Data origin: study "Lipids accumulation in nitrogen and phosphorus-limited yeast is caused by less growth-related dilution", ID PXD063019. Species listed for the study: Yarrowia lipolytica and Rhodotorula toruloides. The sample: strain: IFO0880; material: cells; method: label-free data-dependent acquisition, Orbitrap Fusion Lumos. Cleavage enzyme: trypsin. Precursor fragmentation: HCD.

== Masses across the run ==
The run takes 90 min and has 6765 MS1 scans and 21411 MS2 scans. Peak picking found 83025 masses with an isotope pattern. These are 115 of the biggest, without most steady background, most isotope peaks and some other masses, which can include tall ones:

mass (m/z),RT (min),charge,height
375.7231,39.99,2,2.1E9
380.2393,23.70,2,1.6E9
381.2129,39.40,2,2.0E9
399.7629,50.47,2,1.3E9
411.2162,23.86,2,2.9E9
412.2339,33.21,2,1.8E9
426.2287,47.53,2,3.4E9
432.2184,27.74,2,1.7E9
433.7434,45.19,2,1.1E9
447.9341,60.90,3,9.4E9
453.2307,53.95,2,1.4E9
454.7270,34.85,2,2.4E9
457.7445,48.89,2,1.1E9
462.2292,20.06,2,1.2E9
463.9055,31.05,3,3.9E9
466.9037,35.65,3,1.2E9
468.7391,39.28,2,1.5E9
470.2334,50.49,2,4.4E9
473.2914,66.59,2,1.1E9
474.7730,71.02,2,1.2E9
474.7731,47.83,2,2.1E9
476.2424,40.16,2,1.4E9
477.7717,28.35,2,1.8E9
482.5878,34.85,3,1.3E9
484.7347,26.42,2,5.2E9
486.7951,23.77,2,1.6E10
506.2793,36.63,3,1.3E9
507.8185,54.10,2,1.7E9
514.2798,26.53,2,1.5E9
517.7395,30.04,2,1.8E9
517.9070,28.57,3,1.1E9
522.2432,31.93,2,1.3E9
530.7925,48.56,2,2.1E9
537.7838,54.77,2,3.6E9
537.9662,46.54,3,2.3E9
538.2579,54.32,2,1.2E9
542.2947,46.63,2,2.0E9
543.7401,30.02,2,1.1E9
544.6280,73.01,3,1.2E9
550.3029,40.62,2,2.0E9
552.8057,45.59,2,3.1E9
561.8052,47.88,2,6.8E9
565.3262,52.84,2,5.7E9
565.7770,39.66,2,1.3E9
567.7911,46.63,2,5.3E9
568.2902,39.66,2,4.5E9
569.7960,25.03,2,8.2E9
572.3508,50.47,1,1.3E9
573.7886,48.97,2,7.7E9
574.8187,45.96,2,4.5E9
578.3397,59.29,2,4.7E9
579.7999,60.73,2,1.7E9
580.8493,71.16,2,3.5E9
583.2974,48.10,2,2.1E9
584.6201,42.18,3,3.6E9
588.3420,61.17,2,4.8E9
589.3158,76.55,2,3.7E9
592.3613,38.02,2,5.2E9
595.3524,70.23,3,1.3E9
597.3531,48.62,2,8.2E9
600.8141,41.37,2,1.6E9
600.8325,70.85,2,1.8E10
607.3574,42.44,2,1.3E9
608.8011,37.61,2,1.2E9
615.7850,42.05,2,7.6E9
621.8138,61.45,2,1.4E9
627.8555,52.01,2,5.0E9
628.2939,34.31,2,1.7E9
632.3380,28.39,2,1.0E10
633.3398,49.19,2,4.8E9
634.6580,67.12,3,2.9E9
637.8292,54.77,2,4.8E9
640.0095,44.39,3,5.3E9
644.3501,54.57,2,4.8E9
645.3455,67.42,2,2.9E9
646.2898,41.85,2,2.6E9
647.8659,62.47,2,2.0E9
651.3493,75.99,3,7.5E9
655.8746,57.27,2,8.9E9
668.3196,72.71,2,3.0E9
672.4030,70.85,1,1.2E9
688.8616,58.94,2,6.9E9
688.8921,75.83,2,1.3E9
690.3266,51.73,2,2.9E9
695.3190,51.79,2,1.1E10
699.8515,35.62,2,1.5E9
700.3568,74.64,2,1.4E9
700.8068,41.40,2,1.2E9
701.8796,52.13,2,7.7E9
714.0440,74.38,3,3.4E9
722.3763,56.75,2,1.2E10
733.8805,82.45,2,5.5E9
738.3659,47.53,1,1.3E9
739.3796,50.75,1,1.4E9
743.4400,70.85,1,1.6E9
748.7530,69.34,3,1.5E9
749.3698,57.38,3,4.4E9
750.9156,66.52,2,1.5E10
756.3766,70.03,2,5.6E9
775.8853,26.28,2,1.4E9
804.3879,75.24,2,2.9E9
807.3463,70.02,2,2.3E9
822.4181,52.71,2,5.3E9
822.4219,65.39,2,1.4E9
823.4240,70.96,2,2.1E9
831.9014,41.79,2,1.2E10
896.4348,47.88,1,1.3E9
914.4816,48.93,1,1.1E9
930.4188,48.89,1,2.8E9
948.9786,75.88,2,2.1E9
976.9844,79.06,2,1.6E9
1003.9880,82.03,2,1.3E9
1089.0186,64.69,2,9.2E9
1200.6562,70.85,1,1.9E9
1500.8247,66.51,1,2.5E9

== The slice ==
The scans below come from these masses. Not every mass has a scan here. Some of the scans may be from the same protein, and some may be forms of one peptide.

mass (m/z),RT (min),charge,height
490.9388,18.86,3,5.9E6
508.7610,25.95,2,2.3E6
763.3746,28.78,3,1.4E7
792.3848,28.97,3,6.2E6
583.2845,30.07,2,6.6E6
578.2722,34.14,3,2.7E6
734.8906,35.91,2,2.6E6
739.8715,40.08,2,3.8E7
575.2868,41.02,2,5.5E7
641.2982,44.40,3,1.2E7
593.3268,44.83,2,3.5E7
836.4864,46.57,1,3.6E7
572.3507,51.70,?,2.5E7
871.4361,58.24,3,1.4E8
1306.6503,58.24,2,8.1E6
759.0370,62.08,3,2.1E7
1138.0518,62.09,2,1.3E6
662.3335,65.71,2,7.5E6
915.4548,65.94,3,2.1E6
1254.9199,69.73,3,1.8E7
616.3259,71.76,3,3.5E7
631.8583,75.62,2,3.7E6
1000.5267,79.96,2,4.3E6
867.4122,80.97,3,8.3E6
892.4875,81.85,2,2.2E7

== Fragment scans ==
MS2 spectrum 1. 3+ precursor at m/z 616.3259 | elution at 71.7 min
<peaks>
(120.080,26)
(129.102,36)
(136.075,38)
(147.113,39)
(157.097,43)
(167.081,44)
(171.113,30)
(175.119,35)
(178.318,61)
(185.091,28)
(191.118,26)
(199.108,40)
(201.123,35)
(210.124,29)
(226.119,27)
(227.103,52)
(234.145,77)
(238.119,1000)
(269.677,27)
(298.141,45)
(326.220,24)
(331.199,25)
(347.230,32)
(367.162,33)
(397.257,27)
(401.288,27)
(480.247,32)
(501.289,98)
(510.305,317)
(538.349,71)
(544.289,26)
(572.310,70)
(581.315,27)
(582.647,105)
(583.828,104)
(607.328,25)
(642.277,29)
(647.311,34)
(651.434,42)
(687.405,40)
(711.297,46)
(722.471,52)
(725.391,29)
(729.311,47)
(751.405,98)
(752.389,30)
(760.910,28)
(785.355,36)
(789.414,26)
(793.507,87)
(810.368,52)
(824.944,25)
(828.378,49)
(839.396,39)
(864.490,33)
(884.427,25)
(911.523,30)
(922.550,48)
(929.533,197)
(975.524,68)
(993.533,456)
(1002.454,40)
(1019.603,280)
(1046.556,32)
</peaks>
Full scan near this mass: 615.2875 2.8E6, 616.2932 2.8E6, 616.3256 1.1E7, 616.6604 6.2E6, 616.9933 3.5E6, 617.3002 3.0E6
Peak labels:
* 171.113 = a2
* 175.119 = y1
* 199.108 = b2
* 269.677 = y4²⁺
* 298.141 = PEA internal
* 326.220 = y5²⁺
* 397.257 = y7²⁺
* 401.288 = y3
* 510.305 = y9²⁺
* 538.349 = y4
* 582.647 = y16³⁺
* 642.277 = b6
* 651.434 = y5
* 711.297 = b7-H2O
* 722.471 = y6
* 725.391 = y13²⁺
* 729.311 = b7
* 752.389 = y14-NH3²⁺
* 760.910 = y14²⁺
* 793.507 = y7
* 810.368 = b8-H2O
* 824.944 = y15²⁺
* 828.378 = b8
* 922.550 = y8
* 1019.603 = y9
Top candidate: TPQADESVPEAALHLLR
Reliability: confident
Source protein: SAC domain-containing protein (FGENESH: predicted gene_9.310, A0A0K3CJI7)

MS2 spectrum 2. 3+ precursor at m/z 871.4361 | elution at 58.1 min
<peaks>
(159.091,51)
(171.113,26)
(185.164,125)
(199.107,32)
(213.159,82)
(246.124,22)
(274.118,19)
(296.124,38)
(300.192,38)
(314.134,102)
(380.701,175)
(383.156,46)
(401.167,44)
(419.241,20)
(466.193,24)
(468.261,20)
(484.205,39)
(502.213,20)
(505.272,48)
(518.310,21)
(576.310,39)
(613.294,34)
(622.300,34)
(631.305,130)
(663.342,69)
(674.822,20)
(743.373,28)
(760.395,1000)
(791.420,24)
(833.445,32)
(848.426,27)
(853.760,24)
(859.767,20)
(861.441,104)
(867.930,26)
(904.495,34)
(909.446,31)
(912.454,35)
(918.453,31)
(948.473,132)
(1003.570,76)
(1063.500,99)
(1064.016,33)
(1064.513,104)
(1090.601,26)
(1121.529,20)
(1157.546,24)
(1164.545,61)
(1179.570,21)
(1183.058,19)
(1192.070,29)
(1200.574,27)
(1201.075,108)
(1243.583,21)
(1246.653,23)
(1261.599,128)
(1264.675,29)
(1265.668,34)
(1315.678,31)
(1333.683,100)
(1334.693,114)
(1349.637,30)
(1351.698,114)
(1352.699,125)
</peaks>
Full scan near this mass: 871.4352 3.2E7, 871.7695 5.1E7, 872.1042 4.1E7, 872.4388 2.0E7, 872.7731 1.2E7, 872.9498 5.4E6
Peak labels:
* 159.091 = Imm-W
* 171.113 = AV internal
* 185.164 = a2
* 199.107 = PT internal
* 213.159 = b2
* 246.124 = SW-CO internal
* 274.118 = SW internal
* 296.124 = PTD-H2O internal
* 300.192 = b3
* 314.134 = PTD internal
* 380.701 = y8²⁺
* 401.167 = SPTD internal
* 419.241 = PIHA internal
* 468.261 = b4-H2O
* 502.213 = PTDST internal
* 505.272 = y5
* 518.310 = PIHAV internal
* 576.310 = y6
* 622.300 = y13-H2O²⁺
* 631.305 = y13²⁺
* 663.342 = y7
* 674.822 = y14²⁺
* 743.373 = y8-NH3
* 760.395 = y8
* 861.441 = y9
* 904.495 = b8
* 948.473 = y10
* 1003.570 = b9
* 1063.500 = y11
* 1064.016 = y22²⁺
* 1090.601 = b10
* 1164.545 = y12
* 1192.070 = y24-NH3²⁺
* 1200.574 = y24²⁺
* 1243.583 = y13-H2O
* 1246.653 = b12-H2O
* 1261.599 = y13
* 1264.675 = b12
* 1265.668 = b12 iso1
* 1333.683 = b13-H2O
* 1334.693 = b13-H2O iso1
* 1351.698 = b13
* 1352.699 = b13 iso1
Top candidate: IVSWPIHAVSSSSPTDSTPSASAATR
Reliability: confident
Source protein: Putative cystathionine gamma-synthase (FGENESH: predicted gene_16.105, A0A0K3CQE2)

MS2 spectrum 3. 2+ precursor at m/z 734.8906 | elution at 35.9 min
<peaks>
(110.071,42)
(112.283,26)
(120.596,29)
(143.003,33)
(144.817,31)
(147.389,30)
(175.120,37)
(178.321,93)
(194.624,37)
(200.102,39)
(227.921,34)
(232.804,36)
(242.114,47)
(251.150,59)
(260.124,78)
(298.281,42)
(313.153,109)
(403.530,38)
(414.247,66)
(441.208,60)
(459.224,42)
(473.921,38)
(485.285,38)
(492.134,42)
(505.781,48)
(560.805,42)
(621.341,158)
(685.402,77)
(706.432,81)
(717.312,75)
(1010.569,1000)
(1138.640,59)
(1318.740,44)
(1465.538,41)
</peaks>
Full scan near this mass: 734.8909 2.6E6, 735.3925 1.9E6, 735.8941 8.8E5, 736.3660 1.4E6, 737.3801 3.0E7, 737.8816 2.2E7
Peak labels:
* 175.120 = y1
* 242.114 = b3-H2O
* 260.124 = b3
* 313.153 = b4-H2O
* 414.247 = y4
* 441.208 = b5-H2O
* 459.224 = b5
* 485.285 = y5
* 505.781 = y10²⁺
* 560.805 = y11-H2O²⁺
* 685.402 = y7
* 1010.569 = y10
* 1138.640 = y11
Top candidate: SATAQPVETVAAPAR
Reliability: confident
Source protein: Proteophosphoglycan ppg4 (AAT19DRAFT_15035, A0A2T0A9L4)

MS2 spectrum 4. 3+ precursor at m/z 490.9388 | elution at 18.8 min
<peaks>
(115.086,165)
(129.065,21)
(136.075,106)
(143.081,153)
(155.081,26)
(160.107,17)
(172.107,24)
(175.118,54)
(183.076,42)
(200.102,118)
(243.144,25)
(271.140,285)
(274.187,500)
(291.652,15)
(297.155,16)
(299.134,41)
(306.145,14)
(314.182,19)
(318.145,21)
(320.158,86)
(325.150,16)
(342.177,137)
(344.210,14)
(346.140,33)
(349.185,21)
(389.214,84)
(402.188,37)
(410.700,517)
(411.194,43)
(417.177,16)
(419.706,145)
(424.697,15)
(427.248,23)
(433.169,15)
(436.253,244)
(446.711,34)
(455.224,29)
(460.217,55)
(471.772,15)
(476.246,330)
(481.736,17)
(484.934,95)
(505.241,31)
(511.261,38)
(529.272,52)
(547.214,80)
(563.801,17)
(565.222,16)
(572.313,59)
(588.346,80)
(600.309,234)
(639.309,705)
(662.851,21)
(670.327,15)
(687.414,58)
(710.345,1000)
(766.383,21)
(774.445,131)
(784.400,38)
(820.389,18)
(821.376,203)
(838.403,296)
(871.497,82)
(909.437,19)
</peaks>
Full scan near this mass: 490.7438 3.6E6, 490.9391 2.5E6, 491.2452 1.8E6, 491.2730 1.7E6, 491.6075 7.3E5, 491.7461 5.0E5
Peak labels:
* 291.652 = b6-H2O²⁺
* 344.210 = y6²⁺
* 349.185 = b7²⁺
* 427.248 = y8-H2O²⁺
* 436.253 = y8²⁺
* 471.772 = y9²⁺
* 484.934 = p-H2O³⁺
* 511.261 = b5-H2O
* 529.272 = b5
* 563.801 = b11²⁺
* 572.313 = a6
* 588.346 = y5
* 600.309 = b6
* 662.851 = b13²⁺
* 687.414 = y6
* 766.383 = b8-H2O
* 774.445 = y7
* 784.400 = b8
* 871.497 = y8
Top candidate: SRTPSAPSVSRPTK
Reliability: confident
Source protein: FGENESH: predicted gene_6.501 protein (FGENESH: predicted gene_6.501, A0A0K3CFH7)

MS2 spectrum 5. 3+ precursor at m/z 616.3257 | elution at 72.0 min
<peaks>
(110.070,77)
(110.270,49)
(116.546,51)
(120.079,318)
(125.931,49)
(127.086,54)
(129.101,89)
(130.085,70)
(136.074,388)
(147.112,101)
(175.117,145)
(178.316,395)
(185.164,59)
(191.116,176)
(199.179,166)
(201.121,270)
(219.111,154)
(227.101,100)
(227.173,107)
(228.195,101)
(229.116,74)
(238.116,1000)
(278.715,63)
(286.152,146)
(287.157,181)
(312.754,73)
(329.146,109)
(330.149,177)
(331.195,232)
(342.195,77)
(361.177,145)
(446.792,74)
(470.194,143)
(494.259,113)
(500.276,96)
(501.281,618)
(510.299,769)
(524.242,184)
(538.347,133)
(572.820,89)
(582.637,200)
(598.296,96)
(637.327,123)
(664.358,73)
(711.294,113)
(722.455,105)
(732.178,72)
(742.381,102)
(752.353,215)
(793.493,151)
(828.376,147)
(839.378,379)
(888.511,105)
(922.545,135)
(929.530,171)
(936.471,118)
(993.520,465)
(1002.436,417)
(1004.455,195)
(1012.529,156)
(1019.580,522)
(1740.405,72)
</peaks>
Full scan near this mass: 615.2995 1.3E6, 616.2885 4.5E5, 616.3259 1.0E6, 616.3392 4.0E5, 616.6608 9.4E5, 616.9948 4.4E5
Same precursor as scan 1 and at about the same time. The peaks in common include that scan's y1, y4, y6, y7, y8, y9, y9²⁺ and y16³⁺.
Peak labels:
* 110.070 = Imm-H
* 175.117 = y1
* 510.299 = y9²⁺
* 538.347 = y4
* 582.637 = y16³⁺
* 711.294 = b7-H2O
* 722.455 = y6
* 793.493 = y7
* 828.376 = b8
* 922.545 = y8
* 1019.580 = y9
Top candidate: TPQADESVPEAALHLLR
Reliability: probable
Source protein: SAC domain-containing protein (FGENESH: predicted gene_9.310, A0A0K3CJI7)

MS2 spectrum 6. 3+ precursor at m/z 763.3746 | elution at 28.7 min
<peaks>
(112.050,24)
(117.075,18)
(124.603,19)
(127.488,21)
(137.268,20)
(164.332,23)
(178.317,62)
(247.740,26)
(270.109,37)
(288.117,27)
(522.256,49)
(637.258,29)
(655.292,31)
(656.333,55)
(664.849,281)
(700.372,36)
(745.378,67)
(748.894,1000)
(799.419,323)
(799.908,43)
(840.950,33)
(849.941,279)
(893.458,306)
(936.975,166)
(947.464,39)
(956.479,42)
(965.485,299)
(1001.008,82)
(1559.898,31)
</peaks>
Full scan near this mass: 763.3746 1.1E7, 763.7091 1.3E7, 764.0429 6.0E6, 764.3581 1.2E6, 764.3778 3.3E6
Peak labels:
* 270.109 = b3-H2O
* 288.117 = b3
* 656.333 = y13-NH3²⁺
* 664.849 = y13²⁺
* 700.372 = y14²⁺
* 748.894 = y15²⁺
* 799.419 = y16²⁺
* 849.941 = y17²⁺
* 893.458 = y18²⁺
* 936.975 = y19²⁺
* 956.479 = y20-H2O²⁺
* 965.485 = y20²⁺
* 1001.008 = y21²⁺
Top candidate: ASEAGSSTTPAPPPVASSSSSTRR
Reliability: probable
Source protein: SAC domain-containing protein (FGENESH: predicted gene_9.310, A0A0K3CJI7)

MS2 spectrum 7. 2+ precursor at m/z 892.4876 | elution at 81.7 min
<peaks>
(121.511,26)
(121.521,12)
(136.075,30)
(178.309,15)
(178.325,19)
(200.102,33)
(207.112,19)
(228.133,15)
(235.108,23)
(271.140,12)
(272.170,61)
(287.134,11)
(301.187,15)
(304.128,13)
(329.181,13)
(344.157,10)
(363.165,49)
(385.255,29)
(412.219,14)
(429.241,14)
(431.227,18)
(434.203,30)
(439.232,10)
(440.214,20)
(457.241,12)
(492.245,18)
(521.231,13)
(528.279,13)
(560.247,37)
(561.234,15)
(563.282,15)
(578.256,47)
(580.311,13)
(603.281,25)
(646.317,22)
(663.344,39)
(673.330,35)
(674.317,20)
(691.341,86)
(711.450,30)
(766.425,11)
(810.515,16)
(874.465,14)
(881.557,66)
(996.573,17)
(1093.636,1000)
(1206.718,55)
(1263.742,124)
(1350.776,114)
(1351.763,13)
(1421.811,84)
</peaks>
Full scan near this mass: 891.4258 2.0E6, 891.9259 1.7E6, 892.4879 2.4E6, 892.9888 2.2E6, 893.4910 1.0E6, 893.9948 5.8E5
Peak labels:
* 136.075 = Imm-Y
* 200.102 = AQ internal
* 207.112 = a2
* 235.108 = b2
* 271.140 = AQA internal
* 272.170 = y2
* 287.134 = QAS internal
* 329.181 = ASGI internal
* 344.157 = QASG internal
* 363.165 = b3
* 385.255 = y3
* 434.203 = b4
* 521.231 = b5
* 560.247 = b6-H2O
* 561.234 = b6-NH3
* 578.256 = b6
* 663.344 = a7
* 673.330 = b7-H2O
* 674.317 = b7-NH3
* 691.341 = b7
* 711.450 = y6
* 810.515 = y7
* 881.557 = y8
* 1093.636 = y10
* 1206.718 = y11
* 1263.742 = y12
* 1350.776 = y13
* 1421.811 = y14
Top candidate: YAQASGIPDAVNVLLPR
Reliability: confident
Source protein: Phospholipid/glycerol acyltransferase domain-containing protein (FGENESH: predicted gene_1.50, A0A0K3C3P0)

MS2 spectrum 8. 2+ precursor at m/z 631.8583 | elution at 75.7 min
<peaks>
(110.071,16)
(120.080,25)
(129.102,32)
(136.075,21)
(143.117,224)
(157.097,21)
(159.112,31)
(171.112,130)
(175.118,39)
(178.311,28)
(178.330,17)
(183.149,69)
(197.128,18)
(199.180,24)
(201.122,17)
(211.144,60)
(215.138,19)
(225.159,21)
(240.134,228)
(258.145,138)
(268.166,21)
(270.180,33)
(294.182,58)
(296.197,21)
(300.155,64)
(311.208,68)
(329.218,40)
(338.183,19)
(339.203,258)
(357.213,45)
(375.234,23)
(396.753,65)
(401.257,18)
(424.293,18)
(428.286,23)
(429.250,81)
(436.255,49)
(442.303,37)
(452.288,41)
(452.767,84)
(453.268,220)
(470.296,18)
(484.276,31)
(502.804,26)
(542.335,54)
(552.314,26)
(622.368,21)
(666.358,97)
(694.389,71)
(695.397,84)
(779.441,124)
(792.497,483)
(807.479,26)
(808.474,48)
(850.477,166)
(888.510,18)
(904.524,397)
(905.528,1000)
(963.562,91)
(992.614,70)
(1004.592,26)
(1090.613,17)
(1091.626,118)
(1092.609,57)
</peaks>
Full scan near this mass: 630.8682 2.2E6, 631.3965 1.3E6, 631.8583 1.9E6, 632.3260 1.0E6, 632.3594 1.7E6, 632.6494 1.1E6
Peak labels:
* 136.075 = Imm-Y
* 143.117 = a2
* 171.112 = b2
* 175.118 = y1
* 300.155 = b3
* 338.183 = y2
* 484.276 = b5
* 552.314 = y4
* 666.358 = y5
* 779.441 = y6
* 850.477 = y7
* 963.562 = y8
* 1092.609 = y9
Top candidate: GLELALNTLYR
Reliability: confident
Source protein: BY PROTMAP: gi|472586991|gb|EMS24490.1| glycerone kinase [Rhodosporidium toruloides NP11] gi|647394824|emb|CDR36058.1| RHTO0S01e13278g1_1 [Rhodosporidium toruloides] (FGENESH: predicted gene_2.317, A0A0K3C9I8)
Probable co-eluting peptide: GVLSLPPAVAPIK/2 at m/z 631.40, with b2 157.097, b3 270.180, b4 357.213, y4 428.286, b5 470.296, y8 792.497, y10 992.614

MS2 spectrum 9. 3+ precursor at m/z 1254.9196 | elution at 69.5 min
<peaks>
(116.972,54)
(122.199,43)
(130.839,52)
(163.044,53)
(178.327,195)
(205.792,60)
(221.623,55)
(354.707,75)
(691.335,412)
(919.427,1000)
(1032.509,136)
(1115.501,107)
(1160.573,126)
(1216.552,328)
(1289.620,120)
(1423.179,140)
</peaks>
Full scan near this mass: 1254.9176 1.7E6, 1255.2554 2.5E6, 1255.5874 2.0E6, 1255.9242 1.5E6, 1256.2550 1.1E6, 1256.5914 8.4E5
Peak labels:
* 691.335 = y7
* 919.427 = y9
* 1032.509 = y10
* 1115.501 = b12
* 1160.573 = y11
* 1216.552 = b13
* 1289.620 = y12
Top candidate: VRATNGGDSGEATPSSSEANSLANSIEQLPMPSASSSR
Reliability: possible
Source protein: Putative cystathionine gamma-synthase (FGENESH: predicted gene_16.105, A0A0K3CQE2), if the peptide is right

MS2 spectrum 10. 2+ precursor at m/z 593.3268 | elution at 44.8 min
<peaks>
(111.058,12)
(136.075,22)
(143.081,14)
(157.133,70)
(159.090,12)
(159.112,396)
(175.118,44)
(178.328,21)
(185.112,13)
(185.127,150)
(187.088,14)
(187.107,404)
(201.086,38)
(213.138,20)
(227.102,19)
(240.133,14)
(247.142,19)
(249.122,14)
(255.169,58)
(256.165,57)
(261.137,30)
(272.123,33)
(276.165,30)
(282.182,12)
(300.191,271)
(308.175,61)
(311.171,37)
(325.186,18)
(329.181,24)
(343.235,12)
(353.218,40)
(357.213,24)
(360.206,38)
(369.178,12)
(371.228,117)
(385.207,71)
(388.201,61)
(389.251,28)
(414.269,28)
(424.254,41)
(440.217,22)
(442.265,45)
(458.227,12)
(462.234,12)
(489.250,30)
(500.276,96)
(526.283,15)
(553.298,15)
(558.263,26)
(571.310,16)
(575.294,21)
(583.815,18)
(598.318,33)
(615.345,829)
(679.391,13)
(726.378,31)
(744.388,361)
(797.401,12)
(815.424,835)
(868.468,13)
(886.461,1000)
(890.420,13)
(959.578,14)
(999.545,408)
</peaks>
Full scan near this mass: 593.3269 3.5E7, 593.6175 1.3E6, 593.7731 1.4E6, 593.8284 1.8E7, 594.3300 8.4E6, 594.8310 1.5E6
Peak labels:
* 143.081 = AA internal
* 157.133 = IA-CO internal
* 159.112 = a2
* 175.118 = y1
* 185.127 = IA internal
* 187.107 = b2
* 201.086 = AE internal
* 227.102 = EP internal
* 256.165 = IAA internal
* 272.123 = AAE internal
* 276.165 = y2
* 282.182 = b3-H2O
* 300.191 = b3
* 308.175 = y5²⁺
* 343.235 = a4
* 353.218 = b4-H2O
* 369.178 = AAEP internal
* 371.228 = b4
* 385.207 = IAAE internal
* 389.251 = y3
* 414.269 = a5
* 424.254 = b5-H2O
* 442.265 = b5
* 500.276 = y9²⁺
* 553.298 = b6-H2O
* 571.310 = b6
* 598.318 = y5-NH3
* 615.345 = y5
* 726.378 = y6-H2O
* 744.388 = y6
* 797.401 = b8
* 815.424 = y7
* 886.461 = y8
* 999.545 = y9
Top candidate: SVIAAEPEITR
Reliability: confident
Source protein: BY PROTMAP: gi|472586991|gb|EMS24490.1| glycerone kinase [Rhodosporidium toruloides NP11] gi|647394824|emb|CDR36058.1| RHTO0S01e13278g1_1 [Rhodosporidium toruloides] (FGENESH: predicted gene_2.317, A0A0K3C9I8)

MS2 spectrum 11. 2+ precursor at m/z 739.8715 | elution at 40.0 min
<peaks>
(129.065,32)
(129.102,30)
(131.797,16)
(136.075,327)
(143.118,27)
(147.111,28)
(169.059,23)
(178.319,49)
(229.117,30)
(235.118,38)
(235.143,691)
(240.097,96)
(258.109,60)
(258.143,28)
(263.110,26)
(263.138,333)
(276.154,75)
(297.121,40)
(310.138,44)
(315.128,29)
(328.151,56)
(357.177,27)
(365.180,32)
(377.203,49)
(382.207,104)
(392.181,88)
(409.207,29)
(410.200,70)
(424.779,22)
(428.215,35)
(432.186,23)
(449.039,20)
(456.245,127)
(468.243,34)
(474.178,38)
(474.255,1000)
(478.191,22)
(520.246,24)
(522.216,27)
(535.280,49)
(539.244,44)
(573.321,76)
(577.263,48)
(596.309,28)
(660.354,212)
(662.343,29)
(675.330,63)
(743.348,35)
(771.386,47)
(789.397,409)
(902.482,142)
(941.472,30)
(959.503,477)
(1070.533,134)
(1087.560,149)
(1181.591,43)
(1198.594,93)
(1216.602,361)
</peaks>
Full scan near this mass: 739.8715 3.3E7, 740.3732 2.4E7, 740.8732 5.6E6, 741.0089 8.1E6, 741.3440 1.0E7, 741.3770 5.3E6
Peak labels:
* 129.102 = y1-H2O
* 136.075 = Imm-Y
* 147.111 = y1
* 229.117 = VE internal
* 235.143 = a2
* 240.097 = EQ-H2O internal
* 258.109 = EQ internal
* 258.143 = y2-H2O
* 263.138 = b2
* 276.154 = y2
* 297.121 = EQG-H2O internal
* 310.138 = PTE-H2O internal
* 315.128 = EQG internal
* 328.151 = PTE internal
* 357.177 = VEQ internal
* 377.203 = y3
* 392.181 = b3
* 428.215 = EQGI internal
* 456.245 = y4-H2O
* 474.255 = y4
* 535.280 = y10-H2O²⁺
* 573.321 = y5
* 577.263 = b5
* 660.354 = y6
* 771.386 = y7-H2O
* 789.397 = y7
* 902.482 = y8
* 959.503 = y9
* 1070.533 = y10-NH3
* 1087.560 = y10
* 1198.594 = y11-H2O
* 1216.602 = y11
Top candidate: YVEQGIESVPTEK
Reliability: confident
Source protein: Proteophosphoglycan ppg4 (AAT19DRAFT_15035, A0A2T0A9L4)

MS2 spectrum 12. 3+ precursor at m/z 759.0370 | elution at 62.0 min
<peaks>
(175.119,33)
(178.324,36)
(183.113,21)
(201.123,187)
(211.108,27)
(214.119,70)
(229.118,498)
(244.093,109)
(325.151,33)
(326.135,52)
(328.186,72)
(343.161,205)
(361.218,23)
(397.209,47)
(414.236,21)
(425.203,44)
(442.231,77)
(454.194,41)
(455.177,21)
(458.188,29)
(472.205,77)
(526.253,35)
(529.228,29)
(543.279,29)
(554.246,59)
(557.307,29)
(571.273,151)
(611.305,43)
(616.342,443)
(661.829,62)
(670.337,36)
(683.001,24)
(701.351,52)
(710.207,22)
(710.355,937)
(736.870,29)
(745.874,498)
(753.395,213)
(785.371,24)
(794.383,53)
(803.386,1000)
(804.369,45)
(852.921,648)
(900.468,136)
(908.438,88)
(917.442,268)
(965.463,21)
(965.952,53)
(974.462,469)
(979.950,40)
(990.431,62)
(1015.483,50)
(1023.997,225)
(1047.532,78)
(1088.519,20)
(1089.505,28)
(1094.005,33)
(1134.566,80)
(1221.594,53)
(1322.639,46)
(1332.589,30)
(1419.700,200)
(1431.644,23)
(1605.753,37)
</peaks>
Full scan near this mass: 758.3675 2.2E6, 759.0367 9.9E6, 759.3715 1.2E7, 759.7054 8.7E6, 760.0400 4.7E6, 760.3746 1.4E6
Peak labels:
* 175.119 = y1
* 201.123 = a2
* 211.108 = b2-H2O
* 214.119 = VN internal
* 229.118 = b2
* 244.093 = NE internal
* 325.151 = EVN-H2O internal
* 328.186 = b3
* 343.161 = EVN internal
* 361.218 = y3
* 414.236 = a4
* 425.203 = b4-NH3
* 442.231 = b4
* 458.188 = NEVD internal
* 472.205 = EVNE internal
* 543.279 = a5
* 554.246 = b5-NH3
* 571.273 = b5
* 611.305 = y11²⁺
* 616.342 = y6
* 661.829 = y12²⁺
* 670.337 = b6
* 683.001 = y19³⁺
* 701.351 = y13-H2O²⁺
* 710.355 = y13²⁺
* 736.870 = y14-H2O²⁺
* 745.874 = y14²⁺
* 753.395 = y7
* 785.371 = b7
* 794.383 = y15-H2O²⁺
* 803.386 = y15²⁺
* 852.921 = y16²⁺
* 900.468 = y8
* 908.438 = y17-H2O²⁺
* 917.442 = y17²⁺
* 965.463 = y18-H2O²⁺
* 965.952 = y18-NH3²⁺
* 974.462 = y18²⁺
* 1015.483 = y19-NH3²⁺
* 1023.997 = y19²⁺
* 1047.532 = y9
* 1088.519 = y20²⁺
* 1134.566 = y10
* 1221.594 = y11
* 1322.639 = y12
* 1419.700 = y13
* 1605.753 = y15
Top candidate: VEVNEVDAPTSSFFHPSASVR
Reliability: confident
Source protein: Proteophosphoglycan ppg4 (AAT19DRAFT_15035, A0A2T0A9L4)

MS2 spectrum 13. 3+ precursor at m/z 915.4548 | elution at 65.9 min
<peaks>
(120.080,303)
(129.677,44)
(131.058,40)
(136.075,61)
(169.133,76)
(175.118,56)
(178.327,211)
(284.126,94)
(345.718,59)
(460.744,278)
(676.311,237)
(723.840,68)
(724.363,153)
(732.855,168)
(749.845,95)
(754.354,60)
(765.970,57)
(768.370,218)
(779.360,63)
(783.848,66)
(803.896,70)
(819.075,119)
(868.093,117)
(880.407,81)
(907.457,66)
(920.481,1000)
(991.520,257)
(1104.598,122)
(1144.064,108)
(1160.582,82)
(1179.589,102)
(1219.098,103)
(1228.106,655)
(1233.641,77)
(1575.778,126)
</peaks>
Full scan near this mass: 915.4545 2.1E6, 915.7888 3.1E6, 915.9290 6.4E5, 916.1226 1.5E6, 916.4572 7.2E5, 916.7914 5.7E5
Peak labels:
* 120.080 = Imm-F
* 136.075 = Imm-Y
* 175.118 = y1
* 284.126 = PAD internal
* 460.744 = y8²⁺
* 724.363 = y6
* 819.075 = y24³⁺
* 868.093 = y25³⁺
* 907.457 = y17²⁺
* 920.481 = y8
* 991.520 = y9
* 1104.598 = y10
* 1144.064 = y22²⁺
* 1179.589 = y23²⁺
* 1219.098 = y24-H2O²⁺
* 1228.106 = y24²⁺
* 1233.641 = y11
* 1575.778 = y15
Top candidate: AAFPADTSAVHTPSSAELAPVYVASER
Reliability: probable
Source protein: BY PROTMAP: gi|647397490|emb|CDR40527.1| RHTO0S05e04566g1_1 [Rhodosporidium toruloides] (FGENESH: predicted gene_6.354, A0A0K3CK21)

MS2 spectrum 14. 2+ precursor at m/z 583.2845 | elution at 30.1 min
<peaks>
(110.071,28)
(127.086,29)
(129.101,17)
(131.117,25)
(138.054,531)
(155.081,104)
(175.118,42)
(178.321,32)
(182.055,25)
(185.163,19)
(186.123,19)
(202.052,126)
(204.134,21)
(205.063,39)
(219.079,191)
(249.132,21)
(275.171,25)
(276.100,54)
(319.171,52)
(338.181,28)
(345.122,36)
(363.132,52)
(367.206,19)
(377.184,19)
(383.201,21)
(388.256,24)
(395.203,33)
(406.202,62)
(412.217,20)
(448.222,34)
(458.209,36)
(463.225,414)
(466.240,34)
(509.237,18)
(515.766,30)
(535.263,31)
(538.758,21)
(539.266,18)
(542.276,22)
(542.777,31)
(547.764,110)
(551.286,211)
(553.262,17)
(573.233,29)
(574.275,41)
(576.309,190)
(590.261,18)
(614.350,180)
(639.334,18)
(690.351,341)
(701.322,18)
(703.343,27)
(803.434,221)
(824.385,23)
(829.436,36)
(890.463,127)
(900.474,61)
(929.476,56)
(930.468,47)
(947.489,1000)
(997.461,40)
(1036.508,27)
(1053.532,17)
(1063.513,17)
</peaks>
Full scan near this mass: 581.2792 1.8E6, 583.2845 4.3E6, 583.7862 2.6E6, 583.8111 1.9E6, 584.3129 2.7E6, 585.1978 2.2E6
Peak labels:
* 155.081 = b2-CH4SO
* 175.118 = y1
* 205.063 = M[+15.9949]G internal
* 219.079 = b2
* 276.100 = b3
* 319.171 = y3
* 345.122 = b4-H2O
* 363.132 = b4
* 406.202 = y4
* 412.217 = b5-CH4SO
* 458.209 = b5-H2O
* 463.225 = y5
* 515.766 = y11-CH4SO²⁺
* 538.758 = y11-H2O²⁺
* 547.764 = y11²⁺
* 551.286 = p-CH4SO²⁺
* 573.233 = b6-NH3
* 574.275 = p-H2O²⁺
* 576.309 = y6
* 590.261 = b6
* 690.351 = y7
* 703.343 = b7
* 803.434 = y8
* 890.463 = y9
* 929.476 = y10-H2O
* 930.468 = y10-NH3
* 947.489 = y10
Top candidate: AM[+15.9949]GSLNLGSGSR
Reliability: confident
Source protein: BRO domain-containing protein 1 (FGENESH: predicted gene_11.201, A0A0K3CJJ8)

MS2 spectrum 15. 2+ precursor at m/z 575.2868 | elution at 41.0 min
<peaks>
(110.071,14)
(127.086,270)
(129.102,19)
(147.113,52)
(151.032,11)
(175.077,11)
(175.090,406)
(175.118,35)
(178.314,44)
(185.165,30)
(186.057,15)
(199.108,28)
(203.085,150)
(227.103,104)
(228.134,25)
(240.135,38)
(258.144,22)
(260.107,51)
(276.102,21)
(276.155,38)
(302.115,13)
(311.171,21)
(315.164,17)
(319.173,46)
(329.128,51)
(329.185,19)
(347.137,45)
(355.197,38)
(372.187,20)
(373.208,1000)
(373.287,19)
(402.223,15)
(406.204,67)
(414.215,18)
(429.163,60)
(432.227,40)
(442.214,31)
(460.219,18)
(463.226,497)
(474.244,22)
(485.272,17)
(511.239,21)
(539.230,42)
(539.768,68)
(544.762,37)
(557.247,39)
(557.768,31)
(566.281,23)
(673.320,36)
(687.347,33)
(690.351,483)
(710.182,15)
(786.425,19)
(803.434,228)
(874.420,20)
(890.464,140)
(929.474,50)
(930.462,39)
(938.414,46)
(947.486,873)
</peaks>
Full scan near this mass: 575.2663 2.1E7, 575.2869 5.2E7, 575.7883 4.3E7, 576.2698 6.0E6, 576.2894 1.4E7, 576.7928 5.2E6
Against scan 14, the neutral mass is about 16.00 Da lighter. Shared peaks include that scan's y1, y3, y4, y5, y7, y8, y9 and y10. Shifted by that mass, divided by the ion's charge: that scan's b2 to 203.085, b3 to 260.107, b4 to 347.137, b7 to 687.347, y11²⁺ to 539.768.
Peak labels:
* 175.090 = a2
* 175.118 = y1
* 203.085 = b2
* 228.134 = LN internal
* 240.135 = GSL-H2O internal
* 258.144 = GSL internal
* 260.107 = b3
* 276.102 = MGS internal
* 315.164 = SLN internal
* 319.173 = y3
* 329.128 = b4-H2O
* 347.137 = b4
* 372.187 = GSLN internal
* 402.223 = y8²⁺
* 406.204 = y4
* 432.227 = a5
* 442.214 = b5-H2O
* 460.219 = b5
* 463.226 = y5
* 474.244 = y10²⁺
* 539.768 = y11²⁺
* 557.247 = b6-NH3
* 566.281 = p-H2O²⁺
* 673.320 = y7-NH3
* 687.347 = b7
* 690.351 = y7
* 803.434 = y8
* 890.464 = y9
* 929.474 = y10-H2O
* 930.462 = y10-NH3
* 947.486 = y10
Top candidate: AMGSLNLGSGSR
Reliability: confident
Source protein: BRO domain-containing protein 1 (FGENESH: predicted gene_11.201, A0A0K3CJJ8)

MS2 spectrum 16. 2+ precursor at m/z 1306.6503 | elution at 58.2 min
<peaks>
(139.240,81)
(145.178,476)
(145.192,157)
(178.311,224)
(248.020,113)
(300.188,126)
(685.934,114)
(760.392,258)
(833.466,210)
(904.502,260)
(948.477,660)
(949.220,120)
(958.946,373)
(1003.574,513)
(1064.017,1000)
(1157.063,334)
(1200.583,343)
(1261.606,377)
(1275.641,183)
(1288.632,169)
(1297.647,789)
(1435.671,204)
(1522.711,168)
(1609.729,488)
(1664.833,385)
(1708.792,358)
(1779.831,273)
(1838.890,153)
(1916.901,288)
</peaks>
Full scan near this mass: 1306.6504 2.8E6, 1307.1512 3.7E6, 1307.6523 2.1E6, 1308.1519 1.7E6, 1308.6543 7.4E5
The same neutral mass as scan 2, in a different charge state and at about the same time. The peaks in common include that scan's b3, b8, b9, y8, y10, y13, y22²⁺ and y24²⁺.
Peak labels:
* 300.188 = b3
* 760.392 = y8
* 833.466 = b7
* 904.502 = b8
* 948.477 = y10
* 958.946 = y20²⁺
* 1003.574 = b9
* 1064.017 = y22²⁺
* 1157.063 = y23²⁺
* 1200.583 = y24²⁺
* 1261.606 = y13
* 1297.647 = p-H2O²⁺
* 1435.671 = y15
* 1522.711 = y16
* 1609.729 = y17
* 1664.833 = b16
* 1708.792 = y18
* 1779.831 = y19
* 1916.901 = y20
Top candidate: IVSWPIHAVSSSSPTDSTPSASAATR
Reliability: probable
Source protein: Putative cystathionine gamma-synthase (FGENESH: predicted gene_16.105, A0A0K3CQE2)

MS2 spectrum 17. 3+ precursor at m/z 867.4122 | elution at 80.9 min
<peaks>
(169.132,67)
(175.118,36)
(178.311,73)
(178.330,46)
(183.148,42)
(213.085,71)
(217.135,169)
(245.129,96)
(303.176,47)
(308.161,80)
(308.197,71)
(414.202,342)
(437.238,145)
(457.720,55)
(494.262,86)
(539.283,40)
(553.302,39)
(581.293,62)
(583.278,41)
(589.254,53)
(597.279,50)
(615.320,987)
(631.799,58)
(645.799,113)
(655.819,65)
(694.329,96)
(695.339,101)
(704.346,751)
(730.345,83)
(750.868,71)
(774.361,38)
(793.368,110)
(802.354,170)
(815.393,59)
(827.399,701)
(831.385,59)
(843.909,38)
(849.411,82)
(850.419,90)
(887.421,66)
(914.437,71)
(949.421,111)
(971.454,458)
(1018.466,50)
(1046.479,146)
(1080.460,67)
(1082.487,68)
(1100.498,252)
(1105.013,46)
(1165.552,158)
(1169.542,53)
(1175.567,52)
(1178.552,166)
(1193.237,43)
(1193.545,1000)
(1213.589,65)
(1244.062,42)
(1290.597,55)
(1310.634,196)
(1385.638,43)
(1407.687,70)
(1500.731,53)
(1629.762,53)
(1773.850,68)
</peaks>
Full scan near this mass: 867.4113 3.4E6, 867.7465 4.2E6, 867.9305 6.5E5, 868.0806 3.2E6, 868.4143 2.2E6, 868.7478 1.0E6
Peak labels:
* 175.118 = y1
* 213.085 = PD internal
* 217.135 = a2
* 245.129 = b2
* 303.176 = y2
* 308.161 = y5²⁺
* 308.197 = PPL internal
* 414.202 = y7²⁺
* 437.238 = PPLE internal
* 457.720 = y8²⁺
* 494.262 = PPLEG internal
* 581.293 = PPLEGS internal
* 597.279 = b10²⁺
* 615.320 = y5
* 645.799 = b11²⁺
* 655.819 = y12²⁺
* 694.329 = b12²⁺
* 695.339 = y13-H2O²⁺
* 704.346 = y13²⁺
* 730.345 = y6
* 750.868 = b13²⁺
* 774.361 = a7
* 802.354 = b7
* 815.393 = b14²⁺
* 827.399 = y7
* 843.909 = b15²⁺
* 887.421 = b16²⁺
* 914.437 = y8
* 971.454 = y9
* 1046.479 = b9
* 1082.487 = y10-H2O
* 1100.498 = y10
* 1105.013 = y20²⁺
* 1165.552 = a10
* 1169.542 = y21-H2O²⁺
* 1178.552 = y21²⁺
* 1193.545 = b10
* 1213.589 = y11
* 1244.062 = y22²⁺
* 1290.597 = b11
* 1310.634 = y12
* 1407.687 = y13
* 1500.731 = b13
* 1629.762 = b14
* 1773.850 = b16
Top candidate: IMFGTDHPFFPPLEGSPDPSQQR
Reliability: confident
Source protein: BY PROTMAP: gi|472584014|gb|EMS21630.1| aminocarboxymuconate-semialdehyde decarboxylase [Rhodosporidium toruloides NP11] gi|647400345|emb|CDR45740.1| RHTO0S11e03928g1_1 [Rhodosporidium toruloides] (FGENESH: predicted gene_3.151, A0A0K3C812)

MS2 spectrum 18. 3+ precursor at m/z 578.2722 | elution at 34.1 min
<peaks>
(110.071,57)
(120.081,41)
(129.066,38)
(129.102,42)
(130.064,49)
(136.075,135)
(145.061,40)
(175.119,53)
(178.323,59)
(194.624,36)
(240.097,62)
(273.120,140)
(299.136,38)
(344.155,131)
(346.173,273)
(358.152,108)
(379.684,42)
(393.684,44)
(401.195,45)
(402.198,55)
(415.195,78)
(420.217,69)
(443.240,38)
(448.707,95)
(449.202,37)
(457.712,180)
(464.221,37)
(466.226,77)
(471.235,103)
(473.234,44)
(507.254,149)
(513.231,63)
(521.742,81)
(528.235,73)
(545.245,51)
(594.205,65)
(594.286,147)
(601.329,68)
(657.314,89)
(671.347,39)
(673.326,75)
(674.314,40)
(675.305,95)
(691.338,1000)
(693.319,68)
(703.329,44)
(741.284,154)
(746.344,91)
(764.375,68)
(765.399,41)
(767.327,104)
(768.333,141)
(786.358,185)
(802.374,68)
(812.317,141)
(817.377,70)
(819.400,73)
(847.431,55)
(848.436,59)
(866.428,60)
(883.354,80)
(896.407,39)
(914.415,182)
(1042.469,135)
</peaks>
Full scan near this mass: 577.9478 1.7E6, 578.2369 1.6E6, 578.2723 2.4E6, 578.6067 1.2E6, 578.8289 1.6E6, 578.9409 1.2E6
Peak labels:
* 110.071 = Imm-H
* 136.075 = Imm-Y
* 145.061 = SG internal
* 175.119 = y1
* 346.173 = y7²⁺
* 358.152 = b3
* 393.684 = b6²⁺
* 401.195 = y8-H2O²⁺
* 420.217 = y4
* 443.240 = a4
* 448.707 = b7-H2O²⁺
* 449.202 = b7-NH3²⁺
* 457.712 = b7²⁺
* 471.235 = b4
* 507.254 = y5
* 513.231 = b8-NH3²⁺
* 521.742 = b8²⁺
* 594.286 = y6
* 657.314 = b5
* 673.326 = y7-H2O
* 674.314 = y7-NH3
* 691.338 = y7
* 786.358 = b6
* 802.374 = y8-NH3
* 819.400 = y8
* 896.407 = b7-H2O
* 914.415 = b7
* 1042.469 = b8
Top candidate: YGHLWEQQPSSSGTR
Reliability: confident
Source protein: BRO domain-containing protein 1 (FGENESH: predicted gene_11.201, A0A0K3CJJ8)

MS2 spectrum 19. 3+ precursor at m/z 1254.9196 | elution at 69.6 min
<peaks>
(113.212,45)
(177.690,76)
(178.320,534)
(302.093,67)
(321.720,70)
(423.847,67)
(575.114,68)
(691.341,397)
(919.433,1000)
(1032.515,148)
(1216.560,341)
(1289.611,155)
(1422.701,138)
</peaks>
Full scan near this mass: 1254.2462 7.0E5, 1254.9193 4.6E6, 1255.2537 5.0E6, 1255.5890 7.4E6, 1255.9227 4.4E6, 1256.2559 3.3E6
Peak labels:
* 691.341 = y7
* 919.433 = y9
* 1032.515 = y10
* 1216.560 = b13
* 1289.611 = y12
Top candidate: VRATNGGDSGEATPSSSEANSLANSIEQLPMPSASSSR
Reliability: possible
Source protein: Putative cystathionine gamma-synthase (FGENESH: predicted gene_16.105, A0A0K3CQE2), if the peptide is right

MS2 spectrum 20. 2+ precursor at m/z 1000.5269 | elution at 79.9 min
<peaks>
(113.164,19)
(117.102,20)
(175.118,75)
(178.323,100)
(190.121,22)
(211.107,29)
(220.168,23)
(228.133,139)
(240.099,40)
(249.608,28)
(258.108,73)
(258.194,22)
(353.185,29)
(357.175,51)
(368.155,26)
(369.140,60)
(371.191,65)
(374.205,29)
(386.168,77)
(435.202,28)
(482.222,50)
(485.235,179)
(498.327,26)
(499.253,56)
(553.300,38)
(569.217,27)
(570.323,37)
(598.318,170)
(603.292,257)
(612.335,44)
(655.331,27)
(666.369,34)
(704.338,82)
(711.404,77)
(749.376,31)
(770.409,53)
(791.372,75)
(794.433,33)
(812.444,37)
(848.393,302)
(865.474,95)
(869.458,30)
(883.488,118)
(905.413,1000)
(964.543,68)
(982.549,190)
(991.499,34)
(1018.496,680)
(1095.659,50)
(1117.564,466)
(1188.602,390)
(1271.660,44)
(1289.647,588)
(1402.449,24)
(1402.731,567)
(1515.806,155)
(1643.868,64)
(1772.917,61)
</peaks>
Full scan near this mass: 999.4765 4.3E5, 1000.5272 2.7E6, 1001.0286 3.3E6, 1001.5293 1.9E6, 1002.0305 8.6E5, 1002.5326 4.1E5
Peak labels:
* 175.118 = y1
* 211.107 = b2-NH3
* 228.133 = b2
* 240.099 = QE-H2O internal
* 258.108 = QE internal
* 357.175 = b3
* 368.155 = QEQ-H2O internal
* 371.191 = EQI internal
* 386.168 = QEQ internal
* 435.202 = y3
* 485.235 = b4
* 499.253 = QEQI internal
* 570.323 = a5
* 598.318 = b5
* 603.292 = y5
* 704.338 = y6
* 711.404 = b6
* 791.372 = y7
* 794.433 = b7-H2O
* 812.444 = b7
* 848.393 = y8
* 865.474 = b8-H2O
* 883.488 = b8
* 905.413 = y9
* 964.543 = b9-H2O
* 982.549 = b9
* 1018.496 = y10
* 1117.564 = y11
* 1188.602 = y12
* 1289.647 = y13
* 1402.731 = y14
* 1515.806 = y15
* 1643.868 = y16
* 1772.917 = y17
Top candidate: VQEQILTAVLGGSTPAMER
Reliability: confident
Source protein: BY PROTMAP: gi|647397490|emb|CDR40527.1| RHTO0S05e04566g1_1 [Rhodosporidium toruloides] (FGENESH: predicted gene_6.354, A0A0K3CK21)

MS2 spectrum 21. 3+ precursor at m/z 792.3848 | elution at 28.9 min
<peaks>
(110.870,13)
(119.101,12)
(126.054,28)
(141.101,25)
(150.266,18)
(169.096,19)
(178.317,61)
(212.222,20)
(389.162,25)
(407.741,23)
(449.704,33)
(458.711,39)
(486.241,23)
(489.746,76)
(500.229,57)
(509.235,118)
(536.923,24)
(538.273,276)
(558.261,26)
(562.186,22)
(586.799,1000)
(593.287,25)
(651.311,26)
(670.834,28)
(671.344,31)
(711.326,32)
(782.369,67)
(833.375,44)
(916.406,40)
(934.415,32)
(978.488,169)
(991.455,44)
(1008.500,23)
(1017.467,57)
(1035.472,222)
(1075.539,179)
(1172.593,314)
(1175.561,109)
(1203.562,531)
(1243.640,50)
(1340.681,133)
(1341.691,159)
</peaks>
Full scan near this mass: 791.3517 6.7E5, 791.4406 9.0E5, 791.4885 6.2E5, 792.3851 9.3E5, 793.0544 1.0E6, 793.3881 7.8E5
Peak labels:
* 141.101 = PA-CO internal
* 169.096 = PA internal
* 458.711 = b10-H2O²⁺
* 489.746 = y10²⁺
* 509.235 = b11-H2O²⁺
* 538.273 = y11²⁺
* 586.799 = y12²⁺
* 711.326 = y7
* 782.369 = y8
* 833.375 = b9
* 916.406 = b10-H2O
* 934.415 = b10
* 978.488 = y10
* 1017.467 = b11-H2O
* 1035.472 = b11
* 1075.539 = y11
* 1172.593 = y12
* 1175.561 = a13
* 1203.562 = b13
* 1243.640 = y13
* 1340.681 = y14
* 1341.691 = y14 iso1
Top candidate: SRASEAGSSTTPAPPPVASSSSSTR
Reliability: probable
Source protein: SAC domain-containing protein (FGENESH: predicted gene_9.310, A0A0K3CJI7)

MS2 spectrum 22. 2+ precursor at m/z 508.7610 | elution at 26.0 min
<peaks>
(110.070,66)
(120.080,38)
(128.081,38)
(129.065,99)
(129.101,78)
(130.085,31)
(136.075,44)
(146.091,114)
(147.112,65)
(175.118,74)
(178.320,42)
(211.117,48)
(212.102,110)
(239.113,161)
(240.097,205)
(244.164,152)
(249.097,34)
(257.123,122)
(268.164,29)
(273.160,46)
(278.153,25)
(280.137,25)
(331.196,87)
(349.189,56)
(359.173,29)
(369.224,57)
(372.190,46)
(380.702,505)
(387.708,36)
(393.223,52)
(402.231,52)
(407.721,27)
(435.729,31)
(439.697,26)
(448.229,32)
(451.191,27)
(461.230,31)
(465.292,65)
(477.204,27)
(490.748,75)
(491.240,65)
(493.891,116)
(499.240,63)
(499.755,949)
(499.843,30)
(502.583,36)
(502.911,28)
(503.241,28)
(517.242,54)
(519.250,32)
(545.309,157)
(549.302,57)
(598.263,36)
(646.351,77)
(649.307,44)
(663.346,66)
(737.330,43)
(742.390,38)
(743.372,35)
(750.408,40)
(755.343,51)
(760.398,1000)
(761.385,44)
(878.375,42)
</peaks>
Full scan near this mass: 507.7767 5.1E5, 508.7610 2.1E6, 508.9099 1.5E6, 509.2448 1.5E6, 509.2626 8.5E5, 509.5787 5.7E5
Peak labels:
* 120.080 = Imm-F
* 129.101 = y1-H2O
* 130.085 = y1-NH3
* 147.112 = y1
* 212.102 = PN internal
* 239.113 = b2-H2O
* 240.097 = b2-NH3
* 244.164 = y2
* 257.123 = b2
* 331.196 = y3
* 359.173 = PNF internal
* 372.190 = y7-NH3²⁺
* 380.702 = y7²⁺
* 402.231 = y4
* 435.729 = y8-H2O²⁺
* 451.191 = b4-NH3
* 499.755 = p-H2O²⁺
* 517.242 = PNFAS internal
* 549.302 = y5
* 598.263 = b5-NH3
* 663.346 = y6
* 742.390 = y7-H2O
* 743.372 = y7-NH3
* 755.343 = b7-H2O
* 760.398 = y7
Top candidate: QQPNFASPK
Reliability: confident
Source protein: Proteophosphoglycan ppg4 (AAT19DRAFT_15035, A0A2T0A9L4)

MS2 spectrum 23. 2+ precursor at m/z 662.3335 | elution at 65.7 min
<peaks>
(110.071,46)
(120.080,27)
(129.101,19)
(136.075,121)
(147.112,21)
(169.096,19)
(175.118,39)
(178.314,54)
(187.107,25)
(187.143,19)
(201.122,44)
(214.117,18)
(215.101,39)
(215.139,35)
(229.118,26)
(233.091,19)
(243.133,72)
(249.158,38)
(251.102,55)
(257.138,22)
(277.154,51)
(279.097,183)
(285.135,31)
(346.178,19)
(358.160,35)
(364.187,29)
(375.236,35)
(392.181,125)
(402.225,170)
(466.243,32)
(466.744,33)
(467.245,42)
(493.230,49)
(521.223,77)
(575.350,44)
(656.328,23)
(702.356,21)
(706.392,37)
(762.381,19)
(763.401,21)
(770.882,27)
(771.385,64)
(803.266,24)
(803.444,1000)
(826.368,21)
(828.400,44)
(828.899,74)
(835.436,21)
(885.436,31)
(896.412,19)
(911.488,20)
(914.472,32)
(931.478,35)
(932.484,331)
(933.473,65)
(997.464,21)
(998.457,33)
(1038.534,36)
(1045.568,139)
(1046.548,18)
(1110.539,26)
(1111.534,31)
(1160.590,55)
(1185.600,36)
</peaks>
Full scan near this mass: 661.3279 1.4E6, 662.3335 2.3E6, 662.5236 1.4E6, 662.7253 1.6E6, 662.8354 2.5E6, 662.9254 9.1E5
Peak labels:
* 136.075 = Imm-Y
* 175.118 = y1
* 187.143 = LT-CO internal
* 201.122 = SL internal
* 215.139 = LT internal
* 229.118 = DI internal
* 243.133 = IE internal
* 251.102 = a2
* 279.097 = b2
* 358.160 = DIE internal
* 364.187 = a3
* 375.236 = y3
* 392.181 = b3
* 402.225 = y7²⁺
* 466.744 = y8²⁺
* 493.230 = a4
* 521.223 = b4
* 575.350 = y5
* 706.392 = y6
* 803.444 = y7
* 914.472 = y8-H2O
* 932.484 = y8
* 1045.568 = y9
* 1160.590 = y10
Top candidate: YDIEPMSLTVR
Reliability: confident
Source protein: Endoplasmic reticulum vesicle transporter-domain containing protein (AAT19DRAFT_11392, A0A2S9ZWM7)

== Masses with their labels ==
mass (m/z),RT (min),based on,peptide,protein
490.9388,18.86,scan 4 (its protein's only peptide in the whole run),SRTPSAPSVSRPTK,FGENESH: predicted gene_6.501 protein (A0A0K3CFH7) (rests on one peptide)
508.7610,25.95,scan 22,QQPNFASPK,Proteophosphoglycan ppg4 (A0A2T0A9L4)
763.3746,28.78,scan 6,ASEAGSSTTPAPPPVASSSSSTRR,SAC domain-containing protein (A0A0K3CJI7)
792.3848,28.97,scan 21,SRASEAGSSTTPAPPPVASSSSSTR,SAC domain-containing protein (A0A0K3CJI7)
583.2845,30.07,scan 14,AM[+15.9949]GSLNLGSGSR,BRO domain-containing protein 1 (A0A0K3CJJ8)
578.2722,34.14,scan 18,YGHLWEQQPSSSGTR,BRO domain-containing protein 1 (A0A0K3CJJ8)
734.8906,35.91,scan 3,SATAQPVETVAAPAR,Proteophosphoglycan ppg4 (A0A2T0A9L4)
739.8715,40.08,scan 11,YVEQGIESVPTEK,Proteophosphoglycan ppg4 (A0A2T0A9L4)
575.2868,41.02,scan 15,AMGSLNLGSGSR,BRO domain-containing protein 1 (A0A0K3CJJ8)
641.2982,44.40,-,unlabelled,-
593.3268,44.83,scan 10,SVIAAEPEITR,BY PROTMAP: gi|472586991|gb|EMS24490.1| glycerone kinase [Rhodosporidium toruloides NP11] gi|647394824|emb|CDR36058.1| RHTO0S01e13278g1_1 [Rhodosporidium toruloides] (A0A0K3C9I8)
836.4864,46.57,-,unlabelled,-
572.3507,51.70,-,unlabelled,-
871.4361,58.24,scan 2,IVSWPIHAVSSSSPTDSTPSASAATR,Putative cystathionine gamma-synthase (A0A0K3CQE2)
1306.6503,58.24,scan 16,IVSWPIHAVSSSSPTDSTPSASAATR,Putative cystathionine gamma-synthase (A0A0K3CQE2)
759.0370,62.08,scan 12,VEVNEVDAPTSSFFHPSASVR,Proteophosphoglycan ppg4 (A0A2T0A9L4)
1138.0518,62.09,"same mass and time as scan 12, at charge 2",VEVNEVDAPTSSFFHPSASVR,Proteophosphoglycan ppg4 (A0A2T0A9L4)
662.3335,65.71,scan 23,YDIEPMSLTVR,Endoplasmic reticulum vesicle transporter-domain containing protein (A0A2S9ZWM7)
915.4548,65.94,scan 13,AAFPADTSAVHTPSSAELAPVYVASER,BY PROTMAP: gi|647397490|emb|CDR40527.1| RHTO0S05e04566g1_1 [Rhodosporidium toruloides] (A0A0K3CK21)
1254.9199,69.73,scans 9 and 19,VRATNGGDSGEATPSSSEANSLANSIEQLPMPSASSSR (uncertain),"Putative cystathionine gamma-synthase (A0A0K3CQE2), if the peptide is right"
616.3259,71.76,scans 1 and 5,TPQADESVPEAALHLLR,SAC domain-containing protein (A0A0K3CJI7)
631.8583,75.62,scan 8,GLELALNTLYR,BY PROTMAP: gi|472586991|gb|EMS24490.1| glycerone kinase [Rhodosporidium toruloides NP11] gi|647394824|emb|CDR36058.1| RHTO0S01e13278g1_1 [Rhodosporidium toruloides] (A0A0K3C9I8)
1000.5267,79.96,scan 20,VQEQILTAVLGGSTPAMER,BY PROTMAP: gi|647397490|emb|CDR40527.1| RHTO0S05e04566g1_1 [Rhodosporidium toruloides] (A0A0K3CK21)
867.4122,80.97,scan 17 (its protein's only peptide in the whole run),IMFGTDHPFFPPLEGSPDPSQQR,BY PROTMAP: gi|472584014|gb|EMS21630.1| aminocarboxymuconate-semialdehyde decarboxylase [Rhodosporidium toruloides NP11] gi|647400345|emb|CDR45740.1| RHTO0S11e03928g1_1 [Rhodosporidium toruloides] (A0A0K3C812) (rests on one peptide)
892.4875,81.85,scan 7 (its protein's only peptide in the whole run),YAQASGIPDAVNVLLPR,Phospholipid/glycerol acyltransferase domain-containing protein (A0A0K3C3P0) (rests on one peptide)

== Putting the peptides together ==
- Scans 1, 5, 6 and 21: 3 peptides of SAC domain-containing protein (FGENESH: predicted gene_9.310, A0A0K3CJI7). These scans cover residues 1151-1167 and 1289-1314 of its 1682 residues.
- Scans 3, 11, 12 and 22: 4 peptides of Proteophosphoglycan ppg4 (AAT19DRAFT_15035, A0A2T0A9L4). These scans cover residues 451-471, 629-637, 1017-1029 and 1075-1089 of its 1604 residues.
- Scans 8 and 10: 2 peptides of BY PROTMAP: gi|472586991|gb|EMS24490.1| glycerone kinase [Rhodosporidium toruloides NP11] gi|647394824|emb|CDR36058.1| RHTO0S01e13278g1_1 [Rhodosporidium toruloides] (FGENESH: predicted gene_2.317, A0A0K3C9I8). These scans cover residues 412-422 and 511-521 of its 615 residues.
- Scans 13 and 20: 2 peptides of BY PROTMAP: gi|647397490|emb|CDR40527.1| RHTO0S05e04566g1_1 [Rhodosporidium toruloides] (FGENESH: predicted gene_6.354, A0A0K3CK21). These scans cover residues 247-265 and 323-349 of its 1106 residues.
- Scans 14, 15 and 18: 2 peptides of BRO domain-containing protein 1 (FGENESH: predicted gene_11.201, A0A0K3CJJ8). These scans cover residues 498-512 and 780-791 of its 965 residues.